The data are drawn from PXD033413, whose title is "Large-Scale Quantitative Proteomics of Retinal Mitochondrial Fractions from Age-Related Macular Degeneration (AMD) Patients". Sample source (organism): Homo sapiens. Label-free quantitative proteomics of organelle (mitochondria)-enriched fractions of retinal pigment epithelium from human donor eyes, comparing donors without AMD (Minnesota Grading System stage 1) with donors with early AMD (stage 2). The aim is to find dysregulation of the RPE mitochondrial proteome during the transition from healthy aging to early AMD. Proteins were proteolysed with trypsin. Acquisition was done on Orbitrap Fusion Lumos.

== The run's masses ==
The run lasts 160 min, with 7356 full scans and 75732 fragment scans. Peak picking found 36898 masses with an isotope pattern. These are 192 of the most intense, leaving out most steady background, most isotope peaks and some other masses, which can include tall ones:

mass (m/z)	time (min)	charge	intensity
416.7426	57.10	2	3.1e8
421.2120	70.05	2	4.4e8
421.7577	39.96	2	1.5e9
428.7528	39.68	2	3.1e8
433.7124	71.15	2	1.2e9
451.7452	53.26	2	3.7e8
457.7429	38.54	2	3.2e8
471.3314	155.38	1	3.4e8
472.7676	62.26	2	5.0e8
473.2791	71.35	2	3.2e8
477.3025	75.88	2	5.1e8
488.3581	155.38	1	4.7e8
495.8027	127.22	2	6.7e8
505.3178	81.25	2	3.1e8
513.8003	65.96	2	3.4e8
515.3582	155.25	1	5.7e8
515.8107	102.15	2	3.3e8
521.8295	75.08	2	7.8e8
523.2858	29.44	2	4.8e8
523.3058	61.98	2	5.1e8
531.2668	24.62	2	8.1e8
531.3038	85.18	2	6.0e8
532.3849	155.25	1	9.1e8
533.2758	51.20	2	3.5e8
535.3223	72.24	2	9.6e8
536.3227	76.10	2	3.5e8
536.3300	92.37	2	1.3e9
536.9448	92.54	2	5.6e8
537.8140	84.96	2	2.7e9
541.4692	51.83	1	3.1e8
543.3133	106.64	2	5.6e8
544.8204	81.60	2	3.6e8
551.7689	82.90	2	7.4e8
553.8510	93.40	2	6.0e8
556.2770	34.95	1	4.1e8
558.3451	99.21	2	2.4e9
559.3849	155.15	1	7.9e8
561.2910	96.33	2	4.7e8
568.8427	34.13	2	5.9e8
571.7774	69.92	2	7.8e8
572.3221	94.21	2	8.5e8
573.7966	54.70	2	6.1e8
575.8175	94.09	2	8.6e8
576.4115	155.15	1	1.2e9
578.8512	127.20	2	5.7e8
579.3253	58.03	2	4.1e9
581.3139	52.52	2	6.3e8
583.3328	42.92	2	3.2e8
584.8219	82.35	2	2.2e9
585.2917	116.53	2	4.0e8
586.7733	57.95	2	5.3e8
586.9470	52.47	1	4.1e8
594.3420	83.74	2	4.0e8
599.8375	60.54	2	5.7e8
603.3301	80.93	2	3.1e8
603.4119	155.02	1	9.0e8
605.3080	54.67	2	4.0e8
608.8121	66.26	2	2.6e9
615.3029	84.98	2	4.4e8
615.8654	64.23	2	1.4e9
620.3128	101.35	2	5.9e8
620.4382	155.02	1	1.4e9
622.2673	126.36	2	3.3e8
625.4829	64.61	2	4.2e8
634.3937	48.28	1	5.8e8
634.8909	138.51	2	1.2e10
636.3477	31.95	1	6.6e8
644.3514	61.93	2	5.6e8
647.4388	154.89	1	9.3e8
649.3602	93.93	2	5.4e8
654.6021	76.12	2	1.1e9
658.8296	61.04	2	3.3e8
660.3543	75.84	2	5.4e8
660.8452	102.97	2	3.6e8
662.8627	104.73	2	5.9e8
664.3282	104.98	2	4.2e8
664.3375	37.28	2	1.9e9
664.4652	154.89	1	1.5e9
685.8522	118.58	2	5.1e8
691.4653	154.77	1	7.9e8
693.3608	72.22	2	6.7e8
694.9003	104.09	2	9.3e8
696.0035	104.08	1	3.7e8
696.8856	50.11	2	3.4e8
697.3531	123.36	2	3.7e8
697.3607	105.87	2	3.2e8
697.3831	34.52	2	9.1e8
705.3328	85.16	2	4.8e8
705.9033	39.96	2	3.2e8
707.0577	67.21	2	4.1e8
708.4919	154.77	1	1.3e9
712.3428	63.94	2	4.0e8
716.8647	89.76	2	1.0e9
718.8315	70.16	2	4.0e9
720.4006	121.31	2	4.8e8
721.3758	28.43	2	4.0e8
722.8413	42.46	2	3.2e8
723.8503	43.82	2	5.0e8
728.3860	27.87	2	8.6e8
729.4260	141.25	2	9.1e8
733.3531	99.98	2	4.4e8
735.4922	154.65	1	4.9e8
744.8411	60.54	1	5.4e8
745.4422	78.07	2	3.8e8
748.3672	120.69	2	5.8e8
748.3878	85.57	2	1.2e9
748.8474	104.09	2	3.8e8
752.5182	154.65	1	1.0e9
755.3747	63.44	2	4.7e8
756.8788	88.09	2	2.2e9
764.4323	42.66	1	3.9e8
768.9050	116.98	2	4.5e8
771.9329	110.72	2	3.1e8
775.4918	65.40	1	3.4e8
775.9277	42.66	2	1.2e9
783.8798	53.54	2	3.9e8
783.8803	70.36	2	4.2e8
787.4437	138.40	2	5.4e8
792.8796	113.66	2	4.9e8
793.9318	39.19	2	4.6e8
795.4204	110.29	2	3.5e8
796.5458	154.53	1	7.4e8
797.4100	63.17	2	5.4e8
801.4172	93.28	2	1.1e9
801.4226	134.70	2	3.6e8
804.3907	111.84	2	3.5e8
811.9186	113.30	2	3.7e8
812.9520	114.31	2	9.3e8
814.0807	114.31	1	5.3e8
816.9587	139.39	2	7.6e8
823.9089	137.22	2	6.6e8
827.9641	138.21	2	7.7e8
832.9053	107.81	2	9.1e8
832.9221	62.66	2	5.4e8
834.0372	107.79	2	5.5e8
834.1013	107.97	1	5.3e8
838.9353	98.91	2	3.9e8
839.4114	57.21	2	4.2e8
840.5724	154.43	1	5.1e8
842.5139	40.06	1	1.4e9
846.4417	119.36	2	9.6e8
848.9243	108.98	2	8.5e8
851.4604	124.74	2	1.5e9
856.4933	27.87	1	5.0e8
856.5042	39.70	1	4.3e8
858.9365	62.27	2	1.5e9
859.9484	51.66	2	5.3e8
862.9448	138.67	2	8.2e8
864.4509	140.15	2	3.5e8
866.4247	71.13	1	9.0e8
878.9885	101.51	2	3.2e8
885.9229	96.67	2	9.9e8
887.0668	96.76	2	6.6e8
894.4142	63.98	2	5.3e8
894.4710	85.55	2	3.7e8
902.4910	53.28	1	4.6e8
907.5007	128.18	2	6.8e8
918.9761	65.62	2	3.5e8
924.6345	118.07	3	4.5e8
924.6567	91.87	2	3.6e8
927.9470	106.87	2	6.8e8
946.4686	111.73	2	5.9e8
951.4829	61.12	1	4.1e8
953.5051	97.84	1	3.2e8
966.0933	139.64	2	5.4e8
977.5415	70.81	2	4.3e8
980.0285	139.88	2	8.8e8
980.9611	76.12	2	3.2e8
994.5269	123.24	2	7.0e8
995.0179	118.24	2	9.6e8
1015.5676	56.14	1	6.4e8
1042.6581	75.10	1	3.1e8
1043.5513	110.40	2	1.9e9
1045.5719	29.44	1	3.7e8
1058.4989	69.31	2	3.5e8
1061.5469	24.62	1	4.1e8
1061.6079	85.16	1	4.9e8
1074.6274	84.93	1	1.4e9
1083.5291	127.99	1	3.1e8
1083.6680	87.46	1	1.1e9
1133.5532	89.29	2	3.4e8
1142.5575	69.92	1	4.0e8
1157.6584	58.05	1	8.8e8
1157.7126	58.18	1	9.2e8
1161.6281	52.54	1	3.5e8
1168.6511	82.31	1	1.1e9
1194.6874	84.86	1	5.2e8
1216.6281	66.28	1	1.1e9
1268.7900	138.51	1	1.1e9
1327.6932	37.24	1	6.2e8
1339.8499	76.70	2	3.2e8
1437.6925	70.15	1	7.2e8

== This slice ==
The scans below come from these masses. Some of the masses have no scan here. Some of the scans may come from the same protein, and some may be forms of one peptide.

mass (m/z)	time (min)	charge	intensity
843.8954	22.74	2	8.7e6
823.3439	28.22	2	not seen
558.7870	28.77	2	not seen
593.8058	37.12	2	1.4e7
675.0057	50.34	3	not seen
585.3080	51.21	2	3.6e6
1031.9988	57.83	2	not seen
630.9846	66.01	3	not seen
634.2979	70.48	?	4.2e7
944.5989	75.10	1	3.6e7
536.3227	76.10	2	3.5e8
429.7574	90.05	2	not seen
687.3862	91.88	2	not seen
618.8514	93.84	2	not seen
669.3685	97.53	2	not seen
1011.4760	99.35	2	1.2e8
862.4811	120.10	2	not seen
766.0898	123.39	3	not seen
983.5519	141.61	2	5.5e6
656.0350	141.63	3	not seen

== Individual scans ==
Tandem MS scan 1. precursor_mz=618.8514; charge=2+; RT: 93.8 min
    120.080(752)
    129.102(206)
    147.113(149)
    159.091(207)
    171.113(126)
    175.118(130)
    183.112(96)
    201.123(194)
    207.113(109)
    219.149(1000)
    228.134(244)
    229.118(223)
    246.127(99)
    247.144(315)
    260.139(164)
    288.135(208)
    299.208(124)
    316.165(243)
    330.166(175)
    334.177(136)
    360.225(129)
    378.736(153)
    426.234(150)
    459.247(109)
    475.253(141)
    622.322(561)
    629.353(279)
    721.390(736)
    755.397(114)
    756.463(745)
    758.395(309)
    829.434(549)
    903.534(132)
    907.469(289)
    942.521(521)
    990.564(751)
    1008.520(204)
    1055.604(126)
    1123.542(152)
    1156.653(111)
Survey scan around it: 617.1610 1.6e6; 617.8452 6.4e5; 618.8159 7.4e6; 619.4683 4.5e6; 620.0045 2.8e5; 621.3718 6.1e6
Candidate sequences:
- FVSFPTQVLAK: 90%
Source protein: Adenosine 3'-phospho 5'-phosphosulfate transporter 1 (SLC35B2, Q8TB61)
Marked peaks:
| m/z | ion |
|---|---|
| 147.113 | y1 |
| 756.463 | y7 |
| 378.736 | y7^2 |
| 903.534 | y8 |
| 990.564 | y9 |
| 247.144 | b2 |
| 334.177 | b3 |
| 129.102 | y1-H2O |
| 201.123 | y2-NH3 |
| 316.165 | b3-H2O |
| 219.149 | a2 |
| 426.234 | int PTQV |
| 120.080 | immonium F |
Probable second peptide in the scan: IGGVQQDTILAEGLHFR, charge 3, m/z 618.67; its peaks: b2 171.113, y1 175.118, b3 228.134, y3 459.247, y5 629.353, y6 758.395, y7 829.434, y8 942.521, y9 1055.604, y10 1156.653

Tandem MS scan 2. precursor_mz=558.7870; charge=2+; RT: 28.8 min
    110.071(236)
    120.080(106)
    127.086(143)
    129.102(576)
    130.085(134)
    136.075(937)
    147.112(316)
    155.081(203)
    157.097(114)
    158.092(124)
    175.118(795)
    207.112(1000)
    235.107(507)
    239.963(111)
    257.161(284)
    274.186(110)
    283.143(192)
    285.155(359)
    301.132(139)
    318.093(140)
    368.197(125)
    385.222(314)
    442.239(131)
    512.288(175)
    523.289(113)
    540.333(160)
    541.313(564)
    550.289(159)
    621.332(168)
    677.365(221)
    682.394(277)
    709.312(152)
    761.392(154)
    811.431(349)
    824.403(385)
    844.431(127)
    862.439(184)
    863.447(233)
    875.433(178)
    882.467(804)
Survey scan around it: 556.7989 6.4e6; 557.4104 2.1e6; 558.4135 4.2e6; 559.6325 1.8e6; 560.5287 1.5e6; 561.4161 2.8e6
Candidate sequences:
- AYAEAVHLDK: 99%
Source protein: BBSome complex member BBS4 (BBS4, Q96RK4)
Marked peaks:
| m/z | ion |
|---|---|
| 147.112 | y1 |
| 512.288 | y4 |
| 682.394 | y6 |
| 811.431 | y7 |
| 882.467 | y8 |
| 235.107 | b2 |
| 129.102 | y1-H2O |
| 130.085 | y1-NH3 |
| 207.112 | a2 |
| 110.071 | immonium H |
| 136.075 | immonium Y |

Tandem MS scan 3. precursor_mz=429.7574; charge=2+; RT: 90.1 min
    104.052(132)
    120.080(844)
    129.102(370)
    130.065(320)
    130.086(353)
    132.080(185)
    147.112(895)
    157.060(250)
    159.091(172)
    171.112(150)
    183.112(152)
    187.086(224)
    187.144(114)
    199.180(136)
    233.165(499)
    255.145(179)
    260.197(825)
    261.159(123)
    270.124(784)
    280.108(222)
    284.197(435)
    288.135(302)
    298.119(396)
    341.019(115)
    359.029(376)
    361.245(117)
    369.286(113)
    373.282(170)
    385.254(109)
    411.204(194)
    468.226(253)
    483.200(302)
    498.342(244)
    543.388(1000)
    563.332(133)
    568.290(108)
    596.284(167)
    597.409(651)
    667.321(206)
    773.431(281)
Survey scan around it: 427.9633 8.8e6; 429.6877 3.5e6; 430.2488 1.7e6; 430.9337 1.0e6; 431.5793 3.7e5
Candidate sequences:
- EWLGLIK: 95%
Source protein: Extracellular sulfatase Sulf-1 (SULF1, Q8IWU6)
Marked peaks:
| m/z | ion |
|---|---|
| 147.112 | y1 |
| 260.197 | y2 |
| 373.282 | y3 |
| 543.388 | y5 |
| 129.102 | y1-H2O |
| 130.086 | y1-NH3 |
| 298.119 | b2-H2O |
| 411.204 | b3-H2O |
| 468.226 | b4-H2O |
| 288.135 | a2 |
| 284.197 | int LGL |
| 159.091 | immonium W |

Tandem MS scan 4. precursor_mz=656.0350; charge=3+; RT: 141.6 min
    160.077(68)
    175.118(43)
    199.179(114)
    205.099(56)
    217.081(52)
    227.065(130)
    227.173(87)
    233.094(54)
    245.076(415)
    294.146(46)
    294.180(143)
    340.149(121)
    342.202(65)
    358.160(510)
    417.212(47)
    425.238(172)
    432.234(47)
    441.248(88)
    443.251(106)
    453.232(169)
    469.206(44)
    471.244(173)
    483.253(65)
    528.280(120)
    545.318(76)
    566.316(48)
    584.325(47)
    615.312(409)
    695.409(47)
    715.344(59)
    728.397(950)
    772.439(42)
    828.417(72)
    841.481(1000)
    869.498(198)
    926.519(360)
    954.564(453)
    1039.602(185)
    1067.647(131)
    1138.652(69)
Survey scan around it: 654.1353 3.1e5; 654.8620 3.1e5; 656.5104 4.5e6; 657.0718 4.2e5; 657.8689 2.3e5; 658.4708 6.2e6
Candidate sequences:
- MTPSNIAIVLGPNLLWAR: 99%
Source protein: Rho GTPase-activating protein 17 (ARHGAP17, Q68EM7)
Marked peaks:
| m/z | ion |
|---|---|
| 175.118 | y1 |
| 432.234 | y3 |
| 545.318 | y4 |
| 772.439 | y6 |
| 869.498 | y7 |
| 926.519 | y8 |
| 1039.602 | y9 |
| 1138.652 | y10 |
| 233.094 | b2 |
| 715.344 | b7 |
| 828.417 | b8 |
| 205.099 | a2 |

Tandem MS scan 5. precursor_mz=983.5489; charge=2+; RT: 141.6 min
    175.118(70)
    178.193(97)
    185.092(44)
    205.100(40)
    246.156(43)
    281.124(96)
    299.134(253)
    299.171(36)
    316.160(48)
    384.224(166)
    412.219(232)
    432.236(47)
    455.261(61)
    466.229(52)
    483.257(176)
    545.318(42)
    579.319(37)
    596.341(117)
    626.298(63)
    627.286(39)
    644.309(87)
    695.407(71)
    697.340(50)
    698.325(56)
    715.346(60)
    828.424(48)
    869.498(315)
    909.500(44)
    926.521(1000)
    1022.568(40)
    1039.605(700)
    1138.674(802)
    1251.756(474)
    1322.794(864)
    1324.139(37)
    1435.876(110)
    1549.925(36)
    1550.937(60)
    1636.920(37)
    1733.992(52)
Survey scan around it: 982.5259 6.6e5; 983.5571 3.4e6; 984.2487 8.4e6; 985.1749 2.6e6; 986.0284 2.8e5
The same neutral mass as scan 4, at another charge and at about the same time. The peaks in common include scan 4's b8, y1, y3, y4, y7, y8, y9 and y10.
Candidate sequences:
- MTPSNIAIVLGPNLLWAR: 99%
Source protein: Rho GTPase-activating protein 17 (ARHGAP17, Q68EM7)
Marked peaks:
| m/z | ion |
|---|---|
| 175.118 | y1 |
| 246.156 | y2 |
| 432.236 | y3 |
| 545.318 | y4 |
| 869.498 | y7 |
| 926.521 | y8 |
| 1039.605 | y9 |
| 1138.674 | y10 |
| 1251.756 | y11 |
| 1322.794 | y12 |
| 1435.876 | y13 |
| 1549.925 | y14 |
| 1733.992 | y16 |
| 644.309 | b6 |
| 715.346 | b7 |
| 828.424 | b8 |
| 626.298 | b6-H2O |
| 627.286 | b6-NH3 |
| 697.340 | b7-H2O |
| 1022.568 | b10-H2O |
| 205.100 | a2 |
| 185.092 | int PS |
| 281.124 | int PSN-H2O |
| 299.134 | int PSN |
| 299.171 | int NIA |
| 412.219 | int PSNI |
| 483.257 | int PSNIA |
| 596.341 | int PSNIAI |
| 1550.937 | y14 iso1 |

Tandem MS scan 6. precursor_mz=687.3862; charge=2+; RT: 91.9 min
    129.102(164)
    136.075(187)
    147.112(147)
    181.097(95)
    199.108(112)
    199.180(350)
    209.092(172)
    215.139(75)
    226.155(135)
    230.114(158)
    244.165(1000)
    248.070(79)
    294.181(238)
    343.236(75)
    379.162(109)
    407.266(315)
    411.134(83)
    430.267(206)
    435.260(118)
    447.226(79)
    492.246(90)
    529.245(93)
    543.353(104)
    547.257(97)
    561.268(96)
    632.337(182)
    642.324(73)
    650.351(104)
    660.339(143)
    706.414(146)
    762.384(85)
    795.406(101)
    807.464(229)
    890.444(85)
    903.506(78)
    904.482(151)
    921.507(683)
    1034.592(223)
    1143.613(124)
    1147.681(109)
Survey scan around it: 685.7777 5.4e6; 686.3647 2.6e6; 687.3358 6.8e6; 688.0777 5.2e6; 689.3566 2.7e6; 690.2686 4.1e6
Candidate sequences:
- EPLINTYISVPK: 99%
Source protein: Trafficking protein particle complex subunit 5 (TRAPPC5, Q8IUR0)
Marked peaks:
| m/z | ion |
|---|---|
| 147.112 | y1 |
| 244.165 | y2 |
| 343.236 | y3 |
| 430.267 | y4 |
| 543.353 | y5 |
| 706.414 | y6 |
| 807.464 | y7 |
| 921.507 | y8 |
| 1034.592 | y9 |
| 1147.681 | y10 |
| 129.102 | y1-H2O |
| 226.155 | y2-H2O |
| 903.506 | y8-H2O |
| 904.482 | y8-NH3 |
| 209.092 | b2-H2O |
| 435.260 | b4-H2O |
| 650.351 | b6-H2O |
| 199.108 | a2 |
| 379.162 | int NTY |
| 492.246 | int INTY |
| 136.075 | immonium Y |

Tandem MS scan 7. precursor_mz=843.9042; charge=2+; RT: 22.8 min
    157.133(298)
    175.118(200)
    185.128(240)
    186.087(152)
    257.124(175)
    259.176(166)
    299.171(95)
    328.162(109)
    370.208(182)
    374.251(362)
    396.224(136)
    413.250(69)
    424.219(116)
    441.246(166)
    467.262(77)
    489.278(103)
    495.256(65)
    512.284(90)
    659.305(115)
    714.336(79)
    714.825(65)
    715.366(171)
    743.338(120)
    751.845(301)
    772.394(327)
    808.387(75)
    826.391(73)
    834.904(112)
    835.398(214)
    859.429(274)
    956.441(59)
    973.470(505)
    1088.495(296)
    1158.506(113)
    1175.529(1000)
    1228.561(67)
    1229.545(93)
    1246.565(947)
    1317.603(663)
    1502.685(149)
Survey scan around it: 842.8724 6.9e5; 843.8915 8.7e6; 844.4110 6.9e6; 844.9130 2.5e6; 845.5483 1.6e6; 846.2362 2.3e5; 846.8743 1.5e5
Candidate sequences:
- ALGQAASDNSGPEDAKR: 99%
Source protein: BOS complex subunit NOMO2 (NOMO2, Q5JPE7) (or a close relative)
Marked peaks:
| m/z | ion |
|---|---|
| 175.118 | y1 |
| 374.251 | y3 |
| 489.278 | y4 |
| 715.366 | y6 |
| 772.394 | y7 |
| 859.429 | y8 |
| 973.470 | y9 |
| 1088.495 | y10 |
| 1175.529 | y11 |
| 1246.565 | y12 |
| 1317.603 | y13 |
| 659.305 | y13^2 |
| 1502.685 | y15 |
| 751.845 | y15^2 |
| 808.387 | y16^2 |
| 185.128 | b2 |
| 370.208 | b4 |
| 441.246 | b5 |
| 512.284 | b6 |
| 714.336 | b8 |
| 956.441 | y9-NH3 |
| 1158.506 | y11-NH3 |
| 1228.561 | y12-H2O |
| 1229.545 | y12-NH3 |
| 714.825 | y14-NH3^2 |
| 743.338 | y15-NH3^2 |
| 424.219 | b5-NH3 |
| 495.256 | b6-NH3 |
| 157.133 | a2 |
| 413.250 | a5 |
| 834.904 | prec-H2O^2 |
| 835.398 | prec-NH3^2 |
| 186.087 | int GQ |
| 257.124 | int GQA |
| 299.171 | int LGQ |
| 328.162 | int GQAA |

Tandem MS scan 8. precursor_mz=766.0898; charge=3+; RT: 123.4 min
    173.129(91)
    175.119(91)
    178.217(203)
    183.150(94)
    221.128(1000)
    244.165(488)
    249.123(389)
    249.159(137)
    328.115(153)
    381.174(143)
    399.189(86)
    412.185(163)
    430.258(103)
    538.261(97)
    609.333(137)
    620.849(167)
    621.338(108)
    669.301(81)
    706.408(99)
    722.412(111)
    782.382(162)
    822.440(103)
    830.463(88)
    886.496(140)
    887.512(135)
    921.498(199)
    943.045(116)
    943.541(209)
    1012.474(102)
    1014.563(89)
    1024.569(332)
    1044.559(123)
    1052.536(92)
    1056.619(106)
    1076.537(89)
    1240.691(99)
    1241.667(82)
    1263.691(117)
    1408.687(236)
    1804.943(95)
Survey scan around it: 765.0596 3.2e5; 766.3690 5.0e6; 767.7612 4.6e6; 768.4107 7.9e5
Against scan 6, the neutral mass is about 922.49 Da heavier. The peaks in common include that scan's y2, y6 and y8.
Candidate sequences:
- TFYIIEREPLINTYISVPK: 90%
Source protein: Trafficking protein particle complex subunit 5 (TRAPPC5, Q8IUR0)
Marked peaks:
| m/z | ion |
|---|---|
| 244.165 | y2 |
| 706.408 | y6 |
| 921.498 | y8 |
| 886.496 | y15^2 |
| 943.045 | y16^2 |
| 1024.569 | y17^2 |
| 249.123 | b2 |
| 412.185 | b3 |
| 1052.536 | b8 |
| 221.128 | a2 |
| 943.541 | y16^2 iso1 |

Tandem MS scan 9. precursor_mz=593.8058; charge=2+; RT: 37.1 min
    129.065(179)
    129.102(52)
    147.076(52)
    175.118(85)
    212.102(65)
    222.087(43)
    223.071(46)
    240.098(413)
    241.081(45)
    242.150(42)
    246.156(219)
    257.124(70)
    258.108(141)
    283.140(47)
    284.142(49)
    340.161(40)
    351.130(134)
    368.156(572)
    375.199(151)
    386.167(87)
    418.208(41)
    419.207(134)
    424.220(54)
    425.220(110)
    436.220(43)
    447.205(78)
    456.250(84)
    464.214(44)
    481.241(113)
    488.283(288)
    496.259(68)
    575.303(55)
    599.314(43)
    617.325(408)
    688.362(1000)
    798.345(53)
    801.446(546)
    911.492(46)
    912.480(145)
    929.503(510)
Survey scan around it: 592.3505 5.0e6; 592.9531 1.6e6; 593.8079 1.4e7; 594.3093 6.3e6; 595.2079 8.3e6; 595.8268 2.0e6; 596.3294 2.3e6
Candidate sequences:
- EQQLAEIEAR: 99%
Source protein: BOS complex subunit NOMO2 (NOMO2, Q5JPE7) (or a close relative)
Marked peaks:
| m/z | ion |
|---|---|
| 175.118 | y1 |
| 246.156 | y2 |
| 375.199 | y3 |
| 488.283 | y4 |
| 617.325 | y5 |
| 688.362 | y6 |
| 801.446 | y7 |
| 929.503 | y8 |
| 258.108 | b2 |
| 386.167 | b3 |
| 599.314 | y5-H2O |
| 911.492 | y8-H2O |
| 912.480 | y8-NH3 |
| 456.250 | y8-H2O^2 |
| 240.098 | b2-H2O |
| 241.081 | b2-NH3 |
| 368.156 | b3-H2O |
| 481.241 | b4-H2O |
| 242.150 | int QL |
| 257.124 | int QQ |

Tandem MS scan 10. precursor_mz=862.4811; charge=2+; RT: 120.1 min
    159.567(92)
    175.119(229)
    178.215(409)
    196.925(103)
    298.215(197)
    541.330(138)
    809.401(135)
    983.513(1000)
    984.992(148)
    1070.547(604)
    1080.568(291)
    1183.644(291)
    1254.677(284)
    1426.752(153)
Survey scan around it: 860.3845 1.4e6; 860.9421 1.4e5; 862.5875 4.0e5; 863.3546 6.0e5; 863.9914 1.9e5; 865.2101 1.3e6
Candidate sequences:
- ALLATALSPPGLSDIER: 90%
Source protein: ATP-dependent RNA helicase TDRD9 (TDRD9, Q8NDG6)
Marked peaks:
| m/z | ion |
|---|---|
| 175.119 | y1 |
| 983.513 | y9 |
| 1070.547 | y10 |
| 1183.644 | y11 |
| 1254.677 | y12 |
| 1426.752 | y14 |
| 298.215 | b3 |
| 541.330 | b6 |

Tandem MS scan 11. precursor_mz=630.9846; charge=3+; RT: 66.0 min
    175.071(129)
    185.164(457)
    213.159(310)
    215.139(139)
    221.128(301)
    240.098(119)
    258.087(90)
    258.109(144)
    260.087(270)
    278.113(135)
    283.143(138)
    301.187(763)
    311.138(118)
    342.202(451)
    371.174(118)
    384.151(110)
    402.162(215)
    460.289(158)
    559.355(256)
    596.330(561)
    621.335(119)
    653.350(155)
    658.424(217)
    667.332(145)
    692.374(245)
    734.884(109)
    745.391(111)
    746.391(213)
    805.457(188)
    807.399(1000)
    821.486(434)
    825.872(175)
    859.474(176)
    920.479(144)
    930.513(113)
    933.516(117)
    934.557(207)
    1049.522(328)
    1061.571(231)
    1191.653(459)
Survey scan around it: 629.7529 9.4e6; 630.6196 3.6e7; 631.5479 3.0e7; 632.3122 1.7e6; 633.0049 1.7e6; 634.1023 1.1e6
Candidate sequences:
- SSTFYNPC[+57.0215]IYVVANKK: 99%
Source protein: Visual pigment-like receptor peropsin (RRH, O14718)
Marked peaks:
| m/z | ion |
|---|---|
| 460.289 | y4 |
| 559.355 | y5 |
| 658.424 | y6 |
| 821.486 | y7 |
| 1191.653 | y10 |
| 596.330 | y10^2 |
| 653.350 | y11^2 |
| 734.884 | y12^2 |
| 175.071 | b2 |
| 258.109 | b3-H2O |
| 371.174 | int PC[+57.0215]I |

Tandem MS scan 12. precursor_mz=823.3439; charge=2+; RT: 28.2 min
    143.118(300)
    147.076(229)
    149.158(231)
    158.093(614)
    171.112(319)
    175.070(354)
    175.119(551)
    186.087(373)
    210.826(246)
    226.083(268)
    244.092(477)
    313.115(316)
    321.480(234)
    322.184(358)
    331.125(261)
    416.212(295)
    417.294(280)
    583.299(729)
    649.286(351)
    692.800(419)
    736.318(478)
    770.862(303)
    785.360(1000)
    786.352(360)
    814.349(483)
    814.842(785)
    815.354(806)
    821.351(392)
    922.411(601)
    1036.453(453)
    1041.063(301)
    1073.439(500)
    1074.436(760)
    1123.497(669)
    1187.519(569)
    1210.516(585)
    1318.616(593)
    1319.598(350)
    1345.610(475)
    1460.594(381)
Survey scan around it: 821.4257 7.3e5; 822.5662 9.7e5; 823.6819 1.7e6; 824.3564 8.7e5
Candidate sequences:
- SSSSSSSNHSDNFFR: 99%
Source protein: Phosphatidylinositol-3,5-bisphosphate 3-phosphatase MTMR14 (MTMR14, Q8NCE2)
Marked peaks:
| m/z | ion |
|---|---|
| 175.119 | y1 |
| 322.184 | y2 |
| 583.299 | y4 |
| 785.360 | y6 |
| 922.411 | y7 |
| 1036.453 | y8 |
| 1123.497 | y9 |
| 1210.516 | y10 |
| 649.286 | y11^2 |
| 692.800 | y12^2 |
| 736.318 | y13^2 |
| 175.070 | b2 |
| 158.093 | y1-NH3 |
| 244.092 | b3-H2O |
| 331.125 | b4-H2O |
| 147.076 | a2 |
| 814.349 | prec-H2O^2 |
| 814.842 | prec-NH3^2 |

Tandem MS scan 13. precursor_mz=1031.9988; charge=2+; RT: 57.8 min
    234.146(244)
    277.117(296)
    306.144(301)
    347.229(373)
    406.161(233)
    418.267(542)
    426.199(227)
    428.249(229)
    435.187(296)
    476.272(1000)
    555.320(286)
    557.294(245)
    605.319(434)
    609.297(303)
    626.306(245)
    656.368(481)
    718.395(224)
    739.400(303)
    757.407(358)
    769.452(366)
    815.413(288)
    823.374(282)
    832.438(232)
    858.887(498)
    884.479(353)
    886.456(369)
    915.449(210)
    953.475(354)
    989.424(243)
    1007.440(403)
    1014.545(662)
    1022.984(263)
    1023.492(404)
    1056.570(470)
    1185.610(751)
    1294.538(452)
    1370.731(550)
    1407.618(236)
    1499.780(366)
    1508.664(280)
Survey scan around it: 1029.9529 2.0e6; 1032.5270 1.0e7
Candidate sequences:
- SAFEEEGKETADITHALSK: 99%
Source protein: Rab3 GTPase-activating protein catalytic subunit (RAB3GAP1, Q15042)
Marked peaks:
| m/z | ion |
|---|---|
| 234.146 | y2 |
| 347.229 | y3 |
| 418.267 | y4 |
| 555.320 | y5 |
| 656.368 | y6 |
| 769.452 | y7 |
| 884.479 | y8 |
| 1056.570 | y10 |
| 1185.610 | y11 |
| 1370.731 | y13 |
| 1499.780 | y14 |
| 306.144 | b3 |
| 435.187 | b4 |
| 1007.440 | b9 |
| 1294.538 | b12 |
| 1407.618 | b13 |
| 1508.664 | b14 |
| 823.374 | b15^2 |
| 858.887 | b16^2 |
| 915.449 | b17^2 |
| 989.424 | b9-H2O |
| 1022.984 | prec-H2O^2 |
| 1023.492 | prec-NH3^2 |
| 277.117 | int FE |
| 406.161 | int FEE |

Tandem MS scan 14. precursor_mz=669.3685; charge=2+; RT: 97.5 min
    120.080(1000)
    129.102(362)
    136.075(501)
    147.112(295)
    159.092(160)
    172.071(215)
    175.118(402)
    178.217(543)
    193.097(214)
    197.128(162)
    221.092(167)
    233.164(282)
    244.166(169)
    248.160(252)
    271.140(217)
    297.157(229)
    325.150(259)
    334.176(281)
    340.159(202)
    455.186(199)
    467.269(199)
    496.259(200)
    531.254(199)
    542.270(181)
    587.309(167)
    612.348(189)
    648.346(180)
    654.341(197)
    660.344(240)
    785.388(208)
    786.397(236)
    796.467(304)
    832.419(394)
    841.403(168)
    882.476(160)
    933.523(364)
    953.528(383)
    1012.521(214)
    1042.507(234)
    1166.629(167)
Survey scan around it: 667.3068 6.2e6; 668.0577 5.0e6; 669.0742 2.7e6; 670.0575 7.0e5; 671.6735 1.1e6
Candidate sequences:
- GYLAHAIHQVTK: 99%
Source protein: Aspartate aminotransferase, mitochondrial (GOT2, P00505)
Marked peaks:
| m/z | ion |
|---|---|
| 147.112 | y1 |
| 248.160 | y2 |
| 612.348 | y5 |
| 796.467 | y7 |
| 933.523 | y8 |
| 467.269 | y8^2 |
| 221.092 | b2 |
| 334.176 | b3 |
| 542.270 | b5 |
| 496.259 | b9^2 |
| 129.102 | y1-H2O |
| 587.309 | b11-H2O^2 |
| 193.097 | a2 |
| 136.075 | immonium Y |

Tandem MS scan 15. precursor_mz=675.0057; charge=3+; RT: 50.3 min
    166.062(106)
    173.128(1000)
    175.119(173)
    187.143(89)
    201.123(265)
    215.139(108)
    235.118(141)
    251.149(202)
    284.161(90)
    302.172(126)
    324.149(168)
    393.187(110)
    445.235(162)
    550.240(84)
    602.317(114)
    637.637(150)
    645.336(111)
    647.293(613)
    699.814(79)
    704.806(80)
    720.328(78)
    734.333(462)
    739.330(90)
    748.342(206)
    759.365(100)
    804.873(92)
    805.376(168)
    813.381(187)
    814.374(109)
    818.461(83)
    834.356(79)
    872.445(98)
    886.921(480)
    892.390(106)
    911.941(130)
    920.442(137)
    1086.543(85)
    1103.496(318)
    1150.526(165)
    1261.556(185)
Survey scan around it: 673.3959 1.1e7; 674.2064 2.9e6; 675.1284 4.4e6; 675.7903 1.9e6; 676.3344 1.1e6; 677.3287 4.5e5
Candidate sequences:
- SLTLLPHGTPNSASPC[+57.0215]SQR: 99%
Source protein: Oxysterol-binding protein-related protein 10 (OSBPL10, Q9BXB5)
Marked peaks:
| m/z | ion |
|---|---|
| 175.119 | y1 |
| 550.240 | y4 |
| 647.293 | y5 |
| 324.149 | y5^2 |
| 734.333 | y6 |
| 805.376 | y7 |
| 892.390 | y8 |
| 1103.496 | y10 |
| 1261.556 | y12 |
| 699.814 | y13^2 |
| 748.342 | y14^2 |
| 804.873 | y15^2 |
| 911.941 | y17^2 |
| 201.123 | b2 |
| 302.172 | b3 |
| 645.336 | b13^2 |
| 739.330 | y14-H2O^2 |
| 284.161 | b3-H2O |
| 173.128 | a2 |
| 187.143 | int LT-CO |
| 215.139 | int LT |
| 235.118 | int PH |
| 393.187 | int PHGT |

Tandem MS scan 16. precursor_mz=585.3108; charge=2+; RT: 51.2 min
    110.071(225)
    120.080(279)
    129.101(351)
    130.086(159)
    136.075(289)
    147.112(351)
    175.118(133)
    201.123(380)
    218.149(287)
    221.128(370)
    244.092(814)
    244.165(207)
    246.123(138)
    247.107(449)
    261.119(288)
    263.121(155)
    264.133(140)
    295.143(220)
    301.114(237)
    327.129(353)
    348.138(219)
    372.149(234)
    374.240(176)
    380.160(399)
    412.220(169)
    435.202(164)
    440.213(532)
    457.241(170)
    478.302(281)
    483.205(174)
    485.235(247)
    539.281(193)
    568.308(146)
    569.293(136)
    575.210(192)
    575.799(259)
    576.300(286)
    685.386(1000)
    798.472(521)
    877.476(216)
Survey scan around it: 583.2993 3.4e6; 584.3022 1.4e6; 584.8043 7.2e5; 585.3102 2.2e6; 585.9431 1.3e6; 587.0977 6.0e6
Candidate sequences:
- AGDQLVPDNLK: 99%
Source protein: Rab3 GTPase-activating protein catalytic subunit (RAB3GAP1, Q15042)
Marked peaks:
| m/z | ion |
|---|---|
| 147.112 | y1 |
| 374.240 | y3 |
| 685.386 | y6 |
| 798.472 | y7 |
| 244.092 | b3 |
| 372.149 | b4 |
| 485.235 | b5 |
| 129.101 | y1-H2O |
| 130.086 | y1-NH3 |
| 568.308 | y5-H2O |
| 569.293 | y5-NH3 |
| 457.241 | a5 |
| 576.300 | prec-H2O^2 |
| 301.114 | int GDQ |
| 327.129 | int PDN |
| 440.213 | int PDNL |

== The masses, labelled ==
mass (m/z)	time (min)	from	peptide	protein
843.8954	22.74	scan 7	ALGQAASDNSGPEDAKR	NOMO2 (or a close relative)
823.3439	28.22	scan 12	SSSSSSSNHSDNFFR	MTMR14
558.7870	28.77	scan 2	AYAEAVHLDK	BBS4
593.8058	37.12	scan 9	EQQLAEIEAR	NOMO2 (or a close relative)
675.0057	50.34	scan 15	SLTLLPHGTPNSASPC[+57.0215]SQR	OSBPL10
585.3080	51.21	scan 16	AGDQLVPDNLK	RAB3GAP1
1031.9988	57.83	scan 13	SAFEEEGKETADITHALSK	RAB3GAP1
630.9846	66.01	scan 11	SSTFYNPC[+57.0215]IYVVANKK	RRH
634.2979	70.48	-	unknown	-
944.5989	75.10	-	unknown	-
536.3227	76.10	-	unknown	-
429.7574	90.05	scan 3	EWLGLIK	SULF1
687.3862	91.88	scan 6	EPLINTYISVPK	TRAPPC5
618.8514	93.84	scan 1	FVSFPTQVLAK	SLC35B2
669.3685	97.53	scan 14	GYLAHAIHQVTK	GOT2
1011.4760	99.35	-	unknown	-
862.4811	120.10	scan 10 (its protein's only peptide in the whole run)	ALLATALSPPGLSDIER	TDRD9 (rests on one peptide)
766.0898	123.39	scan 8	TFYIIEREPLINTYISVPK	TRAPPC5
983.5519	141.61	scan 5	MTPSNIAIVLGPNLLWAR	ARHGAP17
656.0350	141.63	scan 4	MTPSNIAIVLGPNLLWAR	ARHGAP17

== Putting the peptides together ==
- Scans 6 and 8: 2 peptides of Trafficking protein particle complex subunit 5 (TRAPPC5, Q8IUR0). These scans cover residues 114-132 of its 188 residues.
- Scans 7 and 9: 2 peptides of BOS complex subunit NOMO2 (NOMO2, Q5JPE7). These scans cover residues 708-717 and 1196-1212 of its 1267 residues. Each could also come from a close relative.
- Scans 13 and 16: 2 peptides of Rab3 GTPase-activating protein catalytic subunit (RAB3GAP1, Q15042). These scans cover residues 348-366 and 552-562 of its 981 residues.